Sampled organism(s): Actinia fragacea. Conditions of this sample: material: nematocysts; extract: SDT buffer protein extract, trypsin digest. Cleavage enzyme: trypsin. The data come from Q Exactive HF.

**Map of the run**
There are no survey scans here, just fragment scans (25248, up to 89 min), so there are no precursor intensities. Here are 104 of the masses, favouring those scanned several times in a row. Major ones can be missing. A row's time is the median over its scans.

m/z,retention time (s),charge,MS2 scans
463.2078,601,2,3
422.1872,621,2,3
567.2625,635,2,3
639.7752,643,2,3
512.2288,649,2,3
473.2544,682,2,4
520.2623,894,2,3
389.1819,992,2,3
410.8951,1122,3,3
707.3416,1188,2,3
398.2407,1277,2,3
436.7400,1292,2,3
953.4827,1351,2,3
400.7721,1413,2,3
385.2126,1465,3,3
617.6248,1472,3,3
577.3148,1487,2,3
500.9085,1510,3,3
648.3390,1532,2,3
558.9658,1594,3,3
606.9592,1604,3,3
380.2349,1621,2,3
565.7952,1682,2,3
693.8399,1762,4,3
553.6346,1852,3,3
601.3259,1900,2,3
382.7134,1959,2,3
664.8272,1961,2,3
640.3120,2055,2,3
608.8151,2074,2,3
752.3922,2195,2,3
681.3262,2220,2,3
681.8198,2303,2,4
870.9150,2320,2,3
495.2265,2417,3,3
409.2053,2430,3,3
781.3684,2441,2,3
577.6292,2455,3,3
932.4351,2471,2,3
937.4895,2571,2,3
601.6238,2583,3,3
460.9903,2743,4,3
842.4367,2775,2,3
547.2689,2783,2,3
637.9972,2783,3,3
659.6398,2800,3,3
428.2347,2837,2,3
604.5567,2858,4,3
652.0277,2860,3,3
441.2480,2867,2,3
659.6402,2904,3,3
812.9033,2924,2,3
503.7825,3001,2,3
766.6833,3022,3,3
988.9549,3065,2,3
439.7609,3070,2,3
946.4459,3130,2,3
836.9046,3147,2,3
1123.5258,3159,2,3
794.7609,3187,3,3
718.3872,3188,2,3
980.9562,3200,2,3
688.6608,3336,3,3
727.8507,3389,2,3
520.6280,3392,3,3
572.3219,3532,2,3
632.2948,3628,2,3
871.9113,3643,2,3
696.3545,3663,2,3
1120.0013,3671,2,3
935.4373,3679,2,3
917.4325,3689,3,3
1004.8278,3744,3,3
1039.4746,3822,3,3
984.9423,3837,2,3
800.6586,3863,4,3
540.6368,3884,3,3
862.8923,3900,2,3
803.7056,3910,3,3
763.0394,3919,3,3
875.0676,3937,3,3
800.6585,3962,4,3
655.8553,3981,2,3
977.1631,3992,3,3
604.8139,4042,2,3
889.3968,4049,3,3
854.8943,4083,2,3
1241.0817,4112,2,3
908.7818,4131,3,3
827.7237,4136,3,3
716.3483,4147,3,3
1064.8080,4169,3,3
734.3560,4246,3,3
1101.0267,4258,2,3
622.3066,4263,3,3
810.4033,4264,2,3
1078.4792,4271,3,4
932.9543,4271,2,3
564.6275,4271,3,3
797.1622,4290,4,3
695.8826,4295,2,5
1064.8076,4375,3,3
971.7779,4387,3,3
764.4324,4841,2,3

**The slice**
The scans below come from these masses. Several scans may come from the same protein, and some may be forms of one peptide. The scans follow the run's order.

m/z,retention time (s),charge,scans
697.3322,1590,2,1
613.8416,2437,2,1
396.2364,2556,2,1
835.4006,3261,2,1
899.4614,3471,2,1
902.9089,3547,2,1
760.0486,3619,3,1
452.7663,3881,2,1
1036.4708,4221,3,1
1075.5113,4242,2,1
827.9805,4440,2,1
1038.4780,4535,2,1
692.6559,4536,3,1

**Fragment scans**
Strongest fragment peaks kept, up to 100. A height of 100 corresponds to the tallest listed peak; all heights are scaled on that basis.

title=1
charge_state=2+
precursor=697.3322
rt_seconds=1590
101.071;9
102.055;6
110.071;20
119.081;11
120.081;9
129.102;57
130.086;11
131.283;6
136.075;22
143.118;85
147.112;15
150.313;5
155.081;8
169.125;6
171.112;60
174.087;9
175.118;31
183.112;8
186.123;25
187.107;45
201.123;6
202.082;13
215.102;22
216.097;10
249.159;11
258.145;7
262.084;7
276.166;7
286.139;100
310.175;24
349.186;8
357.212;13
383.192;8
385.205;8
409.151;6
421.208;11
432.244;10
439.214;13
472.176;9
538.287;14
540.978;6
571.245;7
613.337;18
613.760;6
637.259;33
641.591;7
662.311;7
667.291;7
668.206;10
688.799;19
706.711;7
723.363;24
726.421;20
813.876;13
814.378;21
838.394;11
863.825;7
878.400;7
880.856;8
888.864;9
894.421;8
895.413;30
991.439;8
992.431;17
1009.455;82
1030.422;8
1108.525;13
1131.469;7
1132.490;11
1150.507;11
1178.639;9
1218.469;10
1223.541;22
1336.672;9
Peptide call: AVDVNGN[Deamidated]GQVEYK
ID confidence: 98%
Assignments: 101.07 is imm Q | 102.06 is imm E | 129.10 is y1-H2O | 130.09 is y1-NH3 | 136.08 is imm Y | 143.12 is a2 | 147.11 is y1 | 171.11 is b2 | 187.11 is int. VD-CO | 215.10 is int. VD | 258.15 is a3 | 286.14 is b3 | 310.18 is y2 | 357.21 is a4 | 385.21 is b4 | 421.21 is y3-H2O | 439.21 is y3 | 538.29 is y4 | 723.36 is y6 | 838.39 is y7 | 895.41 is y8 | 991.44 is y9-H2O | 992.43 is y9-NH3 | 1009.46 is y9 | 1108.53 is y10 | 1223.54 is y11

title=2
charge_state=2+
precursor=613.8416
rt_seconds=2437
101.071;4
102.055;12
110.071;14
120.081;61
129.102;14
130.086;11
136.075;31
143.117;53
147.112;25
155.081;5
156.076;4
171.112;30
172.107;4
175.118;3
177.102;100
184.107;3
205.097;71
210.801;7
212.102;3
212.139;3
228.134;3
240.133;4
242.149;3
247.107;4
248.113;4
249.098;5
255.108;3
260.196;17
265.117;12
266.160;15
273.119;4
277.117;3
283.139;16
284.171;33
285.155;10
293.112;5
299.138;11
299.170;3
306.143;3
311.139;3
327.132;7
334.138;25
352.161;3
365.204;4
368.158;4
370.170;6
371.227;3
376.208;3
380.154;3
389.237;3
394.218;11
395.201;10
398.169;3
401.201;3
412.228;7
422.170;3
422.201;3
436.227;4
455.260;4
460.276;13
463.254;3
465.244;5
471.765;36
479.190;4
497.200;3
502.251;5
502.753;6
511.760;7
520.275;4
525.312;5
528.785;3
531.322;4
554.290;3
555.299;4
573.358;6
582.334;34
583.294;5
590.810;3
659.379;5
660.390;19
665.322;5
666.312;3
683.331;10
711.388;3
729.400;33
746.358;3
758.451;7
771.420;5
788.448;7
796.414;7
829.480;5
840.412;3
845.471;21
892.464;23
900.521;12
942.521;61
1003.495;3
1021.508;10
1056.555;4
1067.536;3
Peptide call: GLNPGQSIAEIK
ID confidence: 99%
Assignments: 101.07 is imm Q | 102.06 is imm E | 129.10 is y1-H2O | 130.09 is y1-NH3 | 143.12 is a2 | 147.11 is y1 | 171.11 is b2 | 255.11 is int. GQS-H2O | 260.20 is y2 | 273.12 is int. GQS | 283.14 is int. PGQ | 285.16 is b3 | 370.17 is int. PGQS | 371.23 is y3-H2O | 389.24 is y3 | 401.20 is int. SIAE | 422.20 is b5-NH3 | 460.28 is y4 | 463.25 is y9-NH3 2+ | 471.77 is y9 2+ | 520.28 is y10-NH3 2+ | 528.79 is y10 2+ | 554.29 is int. PGQSIA | 573.36 is y5 | 660.39 is y6 | 771.42 is y7-NH3 | 788.45 is y7 | 845.47 is y8 | 942.52 is y9 | 1056.56 is y10
Looks chimeric with: GFEYFGIQHK [z=2] - 205.10 is b2 | 284.17 is y2 | 334.14 is b3 | 412.23 is y3 | 497.20 is b4 | 525.31 is y4 | 582.33 is y5 | 729.40 is y6 | 892.46 is y7 | 1021.51 is y8

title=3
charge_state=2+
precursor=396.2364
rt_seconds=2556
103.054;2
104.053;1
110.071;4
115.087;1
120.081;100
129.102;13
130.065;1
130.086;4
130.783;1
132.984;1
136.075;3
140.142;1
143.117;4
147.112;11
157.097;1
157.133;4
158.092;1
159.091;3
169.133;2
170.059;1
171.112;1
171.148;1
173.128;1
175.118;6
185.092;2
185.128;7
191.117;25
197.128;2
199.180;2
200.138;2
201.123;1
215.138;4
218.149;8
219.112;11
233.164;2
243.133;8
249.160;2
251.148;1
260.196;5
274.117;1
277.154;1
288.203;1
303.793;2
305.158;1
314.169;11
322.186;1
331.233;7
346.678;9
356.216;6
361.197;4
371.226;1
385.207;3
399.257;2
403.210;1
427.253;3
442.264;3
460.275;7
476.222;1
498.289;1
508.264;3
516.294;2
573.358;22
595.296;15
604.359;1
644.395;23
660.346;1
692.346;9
Peptide call: FALAEIK
ID confidence: 55%
Other contenders: FAALEIK - 25%
Assignments, taking the likeliest candidate: 120.08 is imm F | 129.10 is y1-H2O | 130.09 is y1-NH3 | 147.11 is y1 | 157.13 is int. AL-CO | 185.13 is int. AL | 191.12 is a2 | 215.14 is int. EI-CO | 219.11 is b2 | 243.13 is int. EI | 260.20 is y2 | 314.17 is int. LAE | 371.23 is y3-H2O | 385.21 is int. ALAE | 427.25 is int. LAEI | 442.26 is y4-H2O | 460.28 is y4 | 573.36 is y5 | 644.40 is y6

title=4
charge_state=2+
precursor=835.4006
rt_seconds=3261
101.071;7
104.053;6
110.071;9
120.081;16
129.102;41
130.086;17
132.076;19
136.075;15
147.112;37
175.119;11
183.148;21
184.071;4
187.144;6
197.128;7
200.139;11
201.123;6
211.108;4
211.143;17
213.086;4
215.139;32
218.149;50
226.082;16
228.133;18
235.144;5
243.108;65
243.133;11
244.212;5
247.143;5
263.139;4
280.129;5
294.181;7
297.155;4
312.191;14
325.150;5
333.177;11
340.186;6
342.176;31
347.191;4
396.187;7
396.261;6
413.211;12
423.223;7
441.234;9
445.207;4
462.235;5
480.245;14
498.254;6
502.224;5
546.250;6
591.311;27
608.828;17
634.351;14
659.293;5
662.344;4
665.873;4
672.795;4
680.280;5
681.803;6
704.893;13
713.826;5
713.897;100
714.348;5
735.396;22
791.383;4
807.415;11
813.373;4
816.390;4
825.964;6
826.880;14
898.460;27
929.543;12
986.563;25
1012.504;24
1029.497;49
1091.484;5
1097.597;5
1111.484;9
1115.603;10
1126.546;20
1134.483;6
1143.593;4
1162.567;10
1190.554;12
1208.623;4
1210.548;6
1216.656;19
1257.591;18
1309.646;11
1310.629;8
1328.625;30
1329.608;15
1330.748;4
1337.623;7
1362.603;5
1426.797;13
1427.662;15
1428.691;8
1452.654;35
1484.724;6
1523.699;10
Peptide call: unassigned
Some peaks fit a peptide that may have been co-isolated: VQEDPEHALNNNIMYTGLTTSR [z=3] - 175.12 is y1 | 228.13 is b2 | 634.35 is y6 | 735.40 is y7 | 898.46 is y8 | 1029.50 is y9 | 1484.72 is y13

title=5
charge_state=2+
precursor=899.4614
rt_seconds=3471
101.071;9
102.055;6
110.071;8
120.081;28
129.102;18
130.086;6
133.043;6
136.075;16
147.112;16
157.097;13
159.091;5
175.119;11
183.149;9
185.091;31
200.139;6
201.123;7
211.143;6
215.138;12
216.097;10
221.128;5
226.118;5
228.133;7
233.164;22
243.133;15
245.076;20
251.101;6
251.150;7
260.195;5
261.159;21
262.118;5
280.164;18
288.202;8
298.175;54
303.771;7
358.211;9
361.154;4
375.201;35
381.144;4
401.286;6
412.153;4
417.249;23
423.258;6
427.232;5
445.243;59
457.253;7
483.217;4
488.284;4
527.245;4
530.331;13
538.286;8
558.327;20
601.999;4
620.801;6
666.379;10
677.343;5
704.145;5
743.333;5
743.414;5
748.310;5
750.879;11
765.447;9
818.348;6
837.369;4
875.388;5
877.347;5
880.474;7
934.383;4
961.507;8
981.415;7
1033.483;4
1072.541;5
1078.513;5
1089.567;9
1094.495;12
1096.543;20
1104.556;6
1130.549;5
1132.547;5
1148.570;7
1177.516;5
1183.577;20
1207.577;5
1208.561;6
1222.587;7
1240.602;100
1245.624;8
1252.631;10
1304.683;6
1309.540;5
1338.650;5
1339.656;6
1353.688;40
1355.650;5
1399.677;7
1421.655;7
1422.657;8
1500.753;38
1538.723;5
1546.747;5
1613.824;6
Peptide call: SPIFIGSSEDVKDYLK
ID confidence: 90%
Assignments: 102.06 is imm E | 120.08 is imm F | 129.10 is y1-H2O | 130.09 is y1-NH3 | 136.08 is imm Y | 147.11 is y1 | 157.10 is a2 | 183.15 is int. PI-CO | 185.09 is b2 | 211.14 is int. PI | 233.16 is int. IF-CO | 245.08 is int. ED | 260.20 is y2 | 261.16 is int. IF | 280.16 is b3-H2O | 298.18 is b3 | 358.21 is int. PIF | 417.25 is a4 | 423.26 is y3 | 427.23 is b4-H2O | 445.24 is b4 | 530.33 is a5 | 538.29 is y4 | 558.33 is b5 | 620.80 is y11 2+ | 666.38 is y5 | 677.34 is y12 2+ | 750.88 is y13 2+ | 765.45 is y6 | 880.47 is y7 | 1033.48 is b10 | 1096.54 is y9 | 1104.56 is a11 | 1132.55 is b11 | 1183.58 is y10 | 1222.59 is y11-H2O | 1240.60 is y11 | 1353.69 is y12 | 1500.75 is y13 | 1538.72 is b14 | 1613.82 is y14

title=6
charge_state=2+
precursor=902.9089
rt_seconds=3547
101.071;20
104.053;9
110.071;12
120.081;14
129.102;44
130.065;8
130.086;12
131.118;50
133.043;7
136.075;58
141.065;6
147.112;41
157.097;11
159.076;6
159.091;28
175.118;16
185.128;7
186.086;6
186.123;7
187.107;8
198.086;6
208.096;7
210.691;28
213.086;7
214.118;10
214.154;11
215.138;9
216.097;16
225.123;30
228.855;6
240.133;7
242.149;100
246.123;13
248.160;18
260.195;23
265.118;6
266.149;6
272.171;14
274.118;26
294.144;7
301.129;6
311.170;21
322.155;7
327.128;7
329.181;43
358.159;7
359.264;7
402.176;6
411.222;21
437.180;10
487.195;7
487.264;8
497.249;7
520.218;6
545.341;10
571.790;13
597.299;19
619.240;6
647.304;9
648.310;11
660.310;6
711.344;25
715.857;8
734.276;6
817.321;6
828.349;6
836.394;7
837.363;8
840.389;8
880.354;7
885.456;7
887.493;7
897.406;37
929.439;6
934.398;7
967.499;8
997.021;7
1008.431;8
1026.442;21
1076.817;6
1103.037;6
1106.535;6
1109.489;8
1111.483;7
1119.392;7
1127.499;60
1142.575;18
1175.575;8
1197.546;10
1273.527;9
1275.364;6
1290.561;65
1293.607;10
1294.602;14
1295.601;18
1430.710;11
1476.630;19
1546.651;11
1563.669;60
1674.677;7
Peptide call: IQSWYTEGENWYTK
ID confidence: 99%
Assignments: 101.07 is imm Q | 129.10 is y1-H2O | 130.09 is y1-NH3 | 136.08 is imm Y | 147.11 is y1 | 159.09 is imm W | 198.09 is int. QS-H2O | 214.15 is a2 | 216.10 is int. QS | 225.12 is b2-NH3 | 242.15 is b2 | 246.12 is int. SW-CO | 248.16 is y2 | 265.12 is int. YT | 274.12 is int. SW | 301.13 is int. NW | 311.17 is b3-H2O | 329.18 is b3 | 402.18 is int. QSW | 411.22 is y3 | 437.18 is int. SWY | 487.20 is int. GENW | 497.25 is b4-H2O | 597.30 is y4 | 660.31 is b5-H2O | 711.34 is y5 | 837.36 is y13-H2O 2+ | 840.39 is y6 | 897.41 is y7 | 1008.43 is y8-H2O | 1026.44 is y8 | 1109.49 is y9-H2O | 1127.50 is y9 | 1273.53 is y10-NH3 | 1290.56 is y10 | 1476.63 is y11 | 1546.65 is y12-NH3 | 1563.67 is y12

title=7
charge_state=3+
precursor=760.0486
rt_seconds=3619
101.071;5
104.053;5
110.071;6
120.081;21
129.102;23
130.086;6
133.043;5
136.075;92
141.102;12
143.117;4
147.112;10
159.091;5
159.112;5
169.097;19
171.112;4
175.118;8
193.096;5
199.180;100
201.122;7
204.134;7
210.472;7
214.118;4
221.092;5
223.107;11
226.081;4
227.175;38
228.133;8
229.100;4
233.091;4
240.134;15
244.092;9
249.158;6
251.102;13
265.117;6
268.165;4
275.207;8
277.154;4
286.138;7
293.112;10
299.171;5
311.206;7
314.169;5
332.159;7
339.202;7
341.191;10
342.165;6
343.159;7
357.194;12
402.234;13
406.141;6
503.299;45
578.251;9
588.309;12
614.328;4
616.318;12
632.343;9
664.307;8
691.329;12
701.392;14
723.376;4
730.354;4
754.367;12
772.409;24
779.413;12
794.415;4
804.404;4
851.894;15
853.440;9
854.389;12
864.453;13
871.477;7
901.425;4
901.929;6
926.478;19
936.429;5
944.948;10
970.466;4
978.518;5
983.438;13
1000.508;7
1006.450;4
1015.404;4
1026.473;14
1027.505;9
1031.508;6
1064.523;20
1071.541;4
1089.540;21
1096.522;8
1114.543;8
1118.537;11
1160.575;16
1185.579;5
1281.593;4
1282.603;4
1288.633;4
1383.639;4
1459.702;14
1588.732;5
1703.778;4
Peptide call: LIYSVNEGNQAYFFEPMKK
ID confidence: 99%
Assignments: 101.07 is imm Q | 104.05 is imm M | 120.08 is imm F | 129.10 is y1-H2O | 130.09 is y1-NH3 | 136.08 is imm Y | 147.11 is y1 | 199.18 is a2 | 214.12 is int. VN | 223.11 is int. YS-CO | 226.08 is int. NE-H2O | 227.18 is b2 | 229.10 is int. PM | 233.09 is int. YS-H2O | 244.09 is int. NE | 249.16 is int. IY-CO | 251.10 is int. YS | 275.21 is y2 | 277.15 is int. IY | 343.16 is int. VNE | 357.19 is int. PMK | 503.30 is y4 | 614.33 is y5-H2O | 632.34 is y5 | 730.35 is y12 2+ | 754.37 is parent-NH3 3+ | 779.41 is y6 | 851.89 is y14 2+ | 901.43 is y15 2+ | 901.93 is y15 2+ iso1 | 926.48 is y7 | 936.43 is y16-NH3 2+ | 944.95 is y16 2+ | 1026.47 is y17 2+ | 1071.54 is y8-H2O | 1089.54 is y8 | 1118.54 is b10 | 1160.58 is y9 | 1288.63 is y10 | 1459.70 is y12 | 1588.73 is y13
Looks chimeric with: APAVGIDLGTTYSC[Carbamidomethyl]VGVFQHGK [z=3] - 169.10 is b2 | 204.13 is y2 | 240.13 is b3 | 339.20 is b4 | 341.19 is y3 | 616.32 is y5 | 772.41 is y7 | 871.48 is y8 | 1031.51 is y9 | 1281.59 is y11

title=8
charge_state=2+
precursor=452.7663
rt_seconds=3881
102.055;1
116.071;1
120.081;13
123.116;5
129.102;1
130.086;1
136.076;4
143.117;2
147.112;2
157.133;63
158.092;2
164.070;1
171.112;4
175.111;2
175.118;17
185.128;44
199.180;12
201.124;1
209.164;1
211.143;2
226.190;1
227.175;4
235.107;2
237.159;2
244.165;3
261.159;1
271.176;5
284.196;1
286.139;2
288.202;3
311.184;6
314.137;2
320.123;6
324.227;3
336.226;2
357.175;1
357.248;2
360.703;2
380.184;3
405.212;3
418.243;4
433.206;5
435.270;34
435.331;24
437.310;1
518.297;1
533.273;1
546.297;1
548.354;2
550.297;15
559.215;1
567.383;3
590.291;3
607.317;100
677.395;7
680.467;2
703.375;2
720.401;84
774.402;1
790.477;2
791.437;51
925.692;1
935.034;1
Peptide call: LAIGDFLR
ID confidence: 99%
Assignments: 120.08 is imm F | 143.12 is int. IG-CO | 157.13 is a2 | 158.09 is y1-NH3 | 171.11 is int. IG | 175.12 is y1 | 185.13 is b2 | 261.16 is int. FL | 271.18 is y2-NH3 | 286.14 is int. IGD | 288.20 is y2 | 320.12 is int. GDF | 357.18 is int. AIGD | 360.70 is y6 2+ | 418.24 is y3-NH3 | 433.21 is int. IGDF | 435.27 is y3 | 533.27 is y4-NH3 | 550.30 is y4 | 590.29 is y5-NH3 | 607.32 is y5 | 703.38 is y6-NH3 | 720.40 is y6 | 791.44 is y7

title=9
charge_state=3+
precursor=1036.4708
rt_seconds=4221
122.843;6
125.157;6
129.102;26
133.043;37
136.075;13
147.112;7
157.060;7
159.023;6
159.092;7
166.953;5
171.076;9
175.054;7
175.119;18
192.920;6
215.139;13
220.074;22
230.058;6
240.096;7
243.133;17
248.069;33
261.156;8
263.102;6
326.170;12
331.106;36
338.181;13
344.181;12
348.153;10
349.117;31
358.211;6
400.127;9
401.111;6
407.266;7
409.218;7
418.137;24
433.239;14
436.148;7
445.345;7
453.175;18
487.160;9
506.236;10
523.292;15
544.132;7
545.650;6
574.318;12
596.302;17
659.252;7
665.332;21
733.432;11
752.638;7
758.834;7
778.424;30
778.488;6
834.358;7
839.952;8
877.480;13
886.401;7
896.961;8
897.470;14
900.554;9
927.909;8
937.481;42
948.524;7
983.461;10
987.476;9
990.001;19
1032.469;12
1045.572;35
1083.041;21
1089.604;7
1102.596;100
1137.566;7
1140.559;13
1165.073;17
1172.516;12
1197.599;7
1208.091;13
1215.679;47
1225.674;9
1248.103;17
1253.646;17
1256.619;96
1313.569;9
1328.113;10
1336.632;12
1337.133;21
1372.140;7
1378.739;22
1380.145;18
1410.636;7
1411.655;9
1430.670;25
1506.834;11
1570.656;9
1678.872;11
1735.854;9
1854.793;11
Peptide call: C[Carbamidomethyl]STSC[Carbamidomethyl]PSYWWNGDKYLGPAVLQQAYR
ID confidence: 99%
Assignments: 133.04 is a1 | 136.08 is imm Y | 159.09 is imm W | 175.12 is y1 | 220.07 is a2 | 230.06 is b2-H2O | 248.07 is b2 | 331.11 is b3-H2O | 338.18 is y2 | 348.15 is int. PSY | 349.12 is b3 | 409.22 is y3 | 418.14 is b4-H2O | 436.15 is b4 | 523.29 is y9 2+ | 665.33 is y5 | 778.42 is y6 | 834.36 is int. PSYWWN | 839.95 is y15 2+ | 877.48 is y7 | 896.96 is y16 2+ | 897.47 is y16 2+ iso1 | 948.52 is y8 | 990.00 is y17 2+ | 1045.57 is y9 | 1083.04 is y18 2+ | 1102.60 is y10 | 1208.09 is y20 2+ | 1215.68 is y11 | 1248.10 is y21-NH3 2+ | 1256.62 is y21 2+ | 1328.11 is y22-NH3 2+ | 1336.63 is y22 2+ | 1337.13 is y22 2+ iso1 | 1378.74 is y12 | 1380.15 is y23 2+ | 1430.67 is y24 2+ | 1506.83 is y13 | 1678.87 is y15

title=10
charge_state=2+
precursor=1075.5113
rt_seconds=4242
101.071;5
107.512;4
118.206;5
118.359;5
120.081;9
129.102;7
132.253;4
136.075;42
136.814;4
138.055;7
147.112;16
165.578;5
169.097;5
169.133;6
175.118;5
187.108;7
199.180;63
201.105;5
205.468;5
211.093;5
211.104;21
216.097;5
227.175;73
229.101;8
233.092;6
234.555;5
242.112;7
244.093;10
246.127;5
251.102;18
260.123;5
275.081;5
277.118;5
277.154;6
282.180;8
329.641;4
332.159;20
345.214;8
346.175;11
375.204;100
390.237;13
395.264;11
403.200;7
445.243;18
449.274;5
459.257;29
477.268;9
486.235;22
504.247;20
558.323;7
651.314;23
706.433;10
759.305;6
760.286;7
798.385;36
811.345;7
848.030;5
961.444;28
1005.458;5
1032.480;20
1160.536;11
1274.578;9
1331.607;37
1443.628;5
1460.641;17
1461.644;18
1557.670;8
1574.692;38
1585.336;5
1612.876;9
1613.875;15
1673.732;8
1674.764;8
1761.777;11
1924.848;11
Relative to scan 7, the neutral mass is about 128.12 Da lighter. Shared peaks include that scan's b2 and y1. Shifted by that mass: that scan's y8 to 961.44 (y7 here), y9 to 1032.48 (y8 here), y10 to 1160.54 (y9 here), y12 to 1331.61 (y11 here), y13 to 1460.64 (y12 here).
Peptide call: LIYSVNEGNQAYFFEPMK
ID confidence: 90%
Assignments: 101.07 is imm Q | 120.08 is imm F | 129.10 is y1-H2O | 136.08 is imm Y | 147.11 is y1 | 169.10 is int. SV-H2O | 187.11 is int. SV | 199.18 is a2 | 201.11 is int. PM-CO | 216.10 is int. NE-CO | 227.18 is b2 | 229.10 is int. PM | 233.09 is int. YS-H2O | 244.09 is int. NE | 251.10 is int. YS | 277.12 is int. FE | 277.15 is int. IY | 375.20 is y3 | 390.24 is b3 | 449.27 is a4 | 459.26 is b4-H2O | 477.27 is b4 | 486.24 is y4-H2O | 504.25 is y4 | 558.32 is b5-H2O | 651.31 is y5 | 798.39 is y6 | 961.44 is y7 | 1032.48 is y8 | 1160.54 is y9 | 1274.58 is y10 | 1331.61 is y11 | 1443.63 is y12-NH3 | 1460.64 is y12 | 1461.64 is y12 iso1 | 1557.67 is y13-NH3 | 1574.69 is y13

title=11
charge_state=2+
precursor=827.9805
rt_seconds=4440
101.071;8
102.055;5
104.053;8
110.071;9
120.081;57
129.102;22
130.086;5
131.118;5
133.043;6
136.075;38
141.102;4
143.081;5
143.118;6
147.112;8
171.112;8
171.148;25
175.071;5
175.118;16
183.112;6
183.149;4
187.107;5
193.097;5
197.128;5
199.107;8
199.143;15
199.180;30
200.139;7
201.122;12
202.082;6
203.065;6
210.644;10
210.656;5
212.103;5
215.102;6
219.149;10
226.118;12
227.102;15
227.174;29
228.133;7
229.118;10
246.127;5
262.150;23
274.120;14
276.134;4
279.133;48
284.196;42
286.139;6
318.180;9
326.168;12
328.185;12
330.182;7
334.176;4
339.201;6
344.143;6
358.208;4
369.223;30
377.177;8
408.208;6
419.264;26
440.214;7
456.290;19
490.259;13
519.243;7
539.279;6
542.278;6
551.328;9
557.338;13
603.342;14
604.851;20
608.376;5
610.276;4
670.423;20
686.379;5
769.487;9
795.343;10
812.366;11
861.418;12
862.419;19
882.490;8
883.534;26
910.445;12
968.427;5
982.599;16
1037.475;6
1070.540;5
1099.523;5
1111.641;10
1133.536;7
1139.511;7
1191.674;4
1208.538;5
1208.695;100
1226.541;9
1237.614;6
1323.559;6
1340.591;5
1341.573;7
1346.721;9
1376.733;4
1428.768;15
Peptide call: LLGYPEVNVLTPALR
ID confidence: 99%
Assignments: 102.06 is imm E | 136.08 is imm Y | 175.12 is y1 | 199.18 is a2 | 227.17 is b2 | 284.20 is b3 | 326.17 is int. PEV | 334.18 is int. LGY | 440.21 is int. PEVN | 456.29 is y4 | 539.28 is int. PEVNV | 557.34 is y5 | 604.85 is y11 2+ | 670.42 is y6 | 686.38 is y12 2+ | 769.49 is y7 | 883.53 is y8 | 982.60 is y9 | 1111.64 is y10 | 1191.67 is y11-NH3 | 1208.70 is y11 | 1428.77 is y13
Looks chimeric with: DKPGPDSSTTIIGDDVFLTLSSSK [z=3] - 147.11 is y1 | 408.21 is y4 | 610.28 is b6 | 882.49 is y8 | 1099.52 is b11

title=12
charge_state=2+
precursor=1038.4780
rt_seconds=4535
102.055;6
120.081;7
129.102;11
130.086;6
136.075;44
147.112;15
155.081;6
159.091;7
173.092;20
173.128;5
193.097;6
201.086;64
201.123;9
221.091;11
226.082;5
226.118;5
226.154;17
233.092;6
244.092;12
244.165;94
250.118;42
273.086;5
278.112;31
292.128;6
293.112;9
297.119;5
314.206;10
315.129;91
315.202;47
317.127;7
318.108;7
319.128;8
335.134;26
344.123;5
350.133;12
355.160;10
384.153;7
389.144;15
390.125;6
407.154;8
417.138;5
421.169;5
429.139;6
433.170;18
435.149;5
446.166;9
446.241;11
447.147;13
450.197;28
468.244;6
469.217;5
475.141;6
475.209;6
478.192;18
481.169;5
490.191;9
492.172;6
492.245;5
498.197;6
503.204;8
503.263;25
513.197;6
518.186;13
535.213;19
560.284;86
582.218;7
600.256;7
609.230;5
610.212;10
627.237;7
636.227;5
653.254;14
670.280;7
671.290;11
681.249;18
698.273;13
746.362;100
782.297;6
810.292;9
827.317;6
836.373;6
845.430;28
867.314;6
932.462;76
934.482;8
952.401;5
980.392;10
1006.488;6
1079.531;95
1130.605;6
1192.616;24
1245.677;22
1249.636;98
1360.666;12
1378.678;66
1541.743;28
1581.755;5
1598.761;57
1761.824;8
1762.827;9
Peptide call: AENYGYEGLFSVWGGMAPK
ID confidence: 99%
Assignments: 102.06 is imm E | 120.08 is imm F | 129.10 is y1-H2O | 130.09 is y1-NH3 | 136.08 is imm Y | 147.11 is y1 | 159.09 is imm W | 173.09 is a2 | 193.10 is int. YG-CO | 201.09 is b2 | 221.09 is int. YG | 226.08 is int. EN-H2O | 226.15 is y2-H2O | 244.09 is int. EN | 244.17 is y2 | 250.12 is int. NY-CO | 278.11 is int. NY | 293.11 is int. YE | 297.12 is b3-H2O | 315.13 is b3 | 315.20 is y3 | 317.13 is int. GGMA | 335.13 is int. NYG | 350.13 is int. GYE | 384.15 is int. YGY | 389.14 is int. ENY-H2O | 407.15 is int. ENY | 446.24 is y4 | 450.20 is a4 | 478.19 is b4 | 498.20 is int. NYGY | 503.26 is y5 | 513.20 is int. YGYE | 518.19 is b5-NH3 | 535.21 is b5 | 560.28 is y6 | 670.28 is a6 | 681.25 is b6-NH3 | 698.27 is b6 | 746.36 is y7 | 810.29 is b7-NH3 | 827.32 is b7 | 845.43 is y8 | 867.31 is b8-NH3 | 932.46 is y9 | 980.39 is b9-NH3 | 1079.53 is y10 | 1192.62 is y11 | 1249.64 is y12 | 1360.67 is y13-H2O | 1378.68 is y13 | 1541.74 is y14 | 1598.76 is y15 | 1761.82 is y16 | 1762.83 is y16 iso1

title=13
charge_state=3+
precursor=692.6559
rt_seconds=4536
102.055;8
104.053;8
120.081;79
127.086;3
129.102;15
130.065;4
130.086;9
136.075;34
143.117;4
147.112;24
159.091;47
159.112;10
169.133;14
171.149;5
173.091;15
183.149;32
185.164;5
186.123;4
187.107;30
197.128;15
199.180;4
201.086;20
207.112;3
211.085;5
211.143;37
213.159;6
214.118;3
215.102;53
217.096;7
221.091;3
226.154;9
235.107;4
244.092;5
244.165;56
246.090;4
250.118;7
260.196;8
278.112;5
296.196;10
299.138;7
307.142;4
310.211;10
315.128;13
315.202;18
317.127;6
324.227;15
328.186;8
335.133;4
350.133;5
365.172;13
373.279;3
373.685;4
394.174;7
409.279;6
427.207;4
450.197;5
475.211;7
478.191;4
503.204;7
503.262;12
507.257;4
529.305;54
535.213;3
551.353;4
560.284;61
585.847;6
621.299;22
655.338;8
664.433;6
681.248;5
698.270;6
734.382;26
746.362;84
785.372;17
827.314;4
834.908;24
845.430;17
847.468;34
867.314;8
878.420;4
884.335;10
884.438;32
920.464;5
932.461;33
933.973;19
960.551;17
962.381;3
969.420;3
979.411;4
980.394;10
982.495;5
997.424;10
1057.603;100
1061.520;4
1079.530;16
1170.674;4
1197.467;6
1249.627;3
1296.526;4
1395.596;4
Same neutral mass as scan 12, at another charge and at about the same time. Recurring here: that scan's y3, y5, y6, y7, y8, y9, y10 and y12.
Peptide call: AENYGYEGLFSVWGGMAPK
ID confidence: 99%
Assignments: 102.06 is imm E | 104.05 is imm M | 120.08 is imm F | 129.10 is y1-H2O | 130.09 is y1-NH3 | 136.08 is imm Y | 147.11 is y1 | 159.09 is imm W | 159.11 is int. SV-CO | 173.09 is a2 | 187.11 is int. SV | 201.09 is b2 | 207.11 is int. FS-CO | 217.10 is int. FS-H2O | 221.09 is int. YG | 226.15 is y2-H2O | 235.11 is int. FS | 244.09 is int. EN | 244.17 is y2 | 246.09 is int. GGM | 250.12 is int. NY-CO | 278.11 is int. NY | 315.13 is b3 | 315.20 is y3 | 317.13 is int. GGMA | 335.13 is int. NYG | 350.13 is int. GYE | 365.17 is y7-NH3 2+ | 373.69 is y7 2+ | 450.20 is a4 | 478.19 is b4 | 503.26 is y5 | 535.21 is b5 | 560.28 is y6 | 681.25 is b6-NH3 | 698.27 is b6 | 746.36 is y7 | 827.31 is b7 | 845.43 is y8 | 867.31 is b8-NH3 | 884.34 is b8 | 932.46 is y9 | 979.41 is b9-H2O | 980.39 is b9-NH3 | 997.42 is b9 | 1061.52 is y10-H2O | 1079.53 is y10 | 1249.63 is y12

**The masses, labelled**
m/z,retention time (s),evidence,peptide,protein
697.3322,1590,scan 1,AVDVNGN[Deamidated]GQVEYK,Calmodulin-like (A0A6P8IDX1)
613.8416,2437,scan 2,GLNPGQSIAEIK,"Succinate dehydrogenase [ubiquinone] iron-sulfur subunit, mitochondrial (A0A6P8IP57)"
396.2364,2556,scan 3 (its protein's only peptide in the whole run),FALAEIK (uncertain),"Cytochrome P450 4F5-like (A0A6P8HTD7), if the peptide is right (rests on one peptide)"
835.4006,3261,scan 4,unknown,-
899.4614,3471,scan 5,SPIFIGSSEDVKDYLK,"Fructose-1,6-bisphosphatase isozyme 2 (A0A6P8I5E0)"
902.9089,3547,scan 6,IQSWYTEGENWYTK,Dipeptidyl peptidase 3 (A0A6P8IXL7)
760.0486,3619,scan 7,LIYSVNEGNQAYFFEPMKK,"Fructose-1,6-bisphosphatase isozyme 2 (A0A6P8I5E0)"
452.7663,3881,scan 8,LAIGDFLR,Dipeptidyl peptidase 3 (A0A6P8IXL7)
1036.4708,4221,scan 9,C[Carbamidomethyl]STSC[Carbamidomethyl]PSYWWNGDKYLGPAVLQQAYR,"Succinate dehydrogenase [ubiquinone] iron-sulfur subunit, mitochondrial (A0A6P8IP57)"
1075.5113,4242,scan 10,LIYSVNEGNQAYFFEPMK,"Fructose-1,6-bisphosphatase isozyme 2 (A0A6P8I5E0)"
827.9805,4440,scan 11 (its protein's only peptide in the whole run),LLGYPEVNVLTPALR,Importin subunit alpha (A0A6P8ILG3) (rests on one peptide)
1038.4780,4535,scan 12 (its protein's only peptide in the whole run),AENYGYEGLFSVWGGMAPK,LOW QUALITY PROTEIN: ammonium transporter Rh type C-like (A0A6P8H7X6) (rests on one peptide)
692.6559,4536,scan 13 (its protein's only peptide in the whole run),AENYGYEGLFSVWGGMAPK,LOW QUALITY PROTEIN: ammonium transporter Rh type C-like (A0A6P8H7X6) (rests on one peptide)

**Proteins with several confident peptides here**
- Scans 2 and 9: 2 peptides of Succinate dehydrogenase [ubiquinone] iron-sulfur subunit, mitochondrial (LOC116303256, A0A6P8IP57, Actinia tenebrosa). These scans cover residues 193-218 and 258-269 of its 285 residues.
- Scans 5, 7 and 10: 3 peptides of Fructose-1,6-bisphosphatase isozyme 2 (LOC116299279, A0A6P8I5E0, Actinia tenebrosa). These scans cover residues 206-224 and 313-328 of its 338 residues.
- Scans 6 and 8: 2 peptides of Dipeptidyl peptidase 3 (LOC116306260, A0A6P8IXL7, Actinia tenebrosa). These scans cover residues 496-509 and 627-634 of its 731 residues.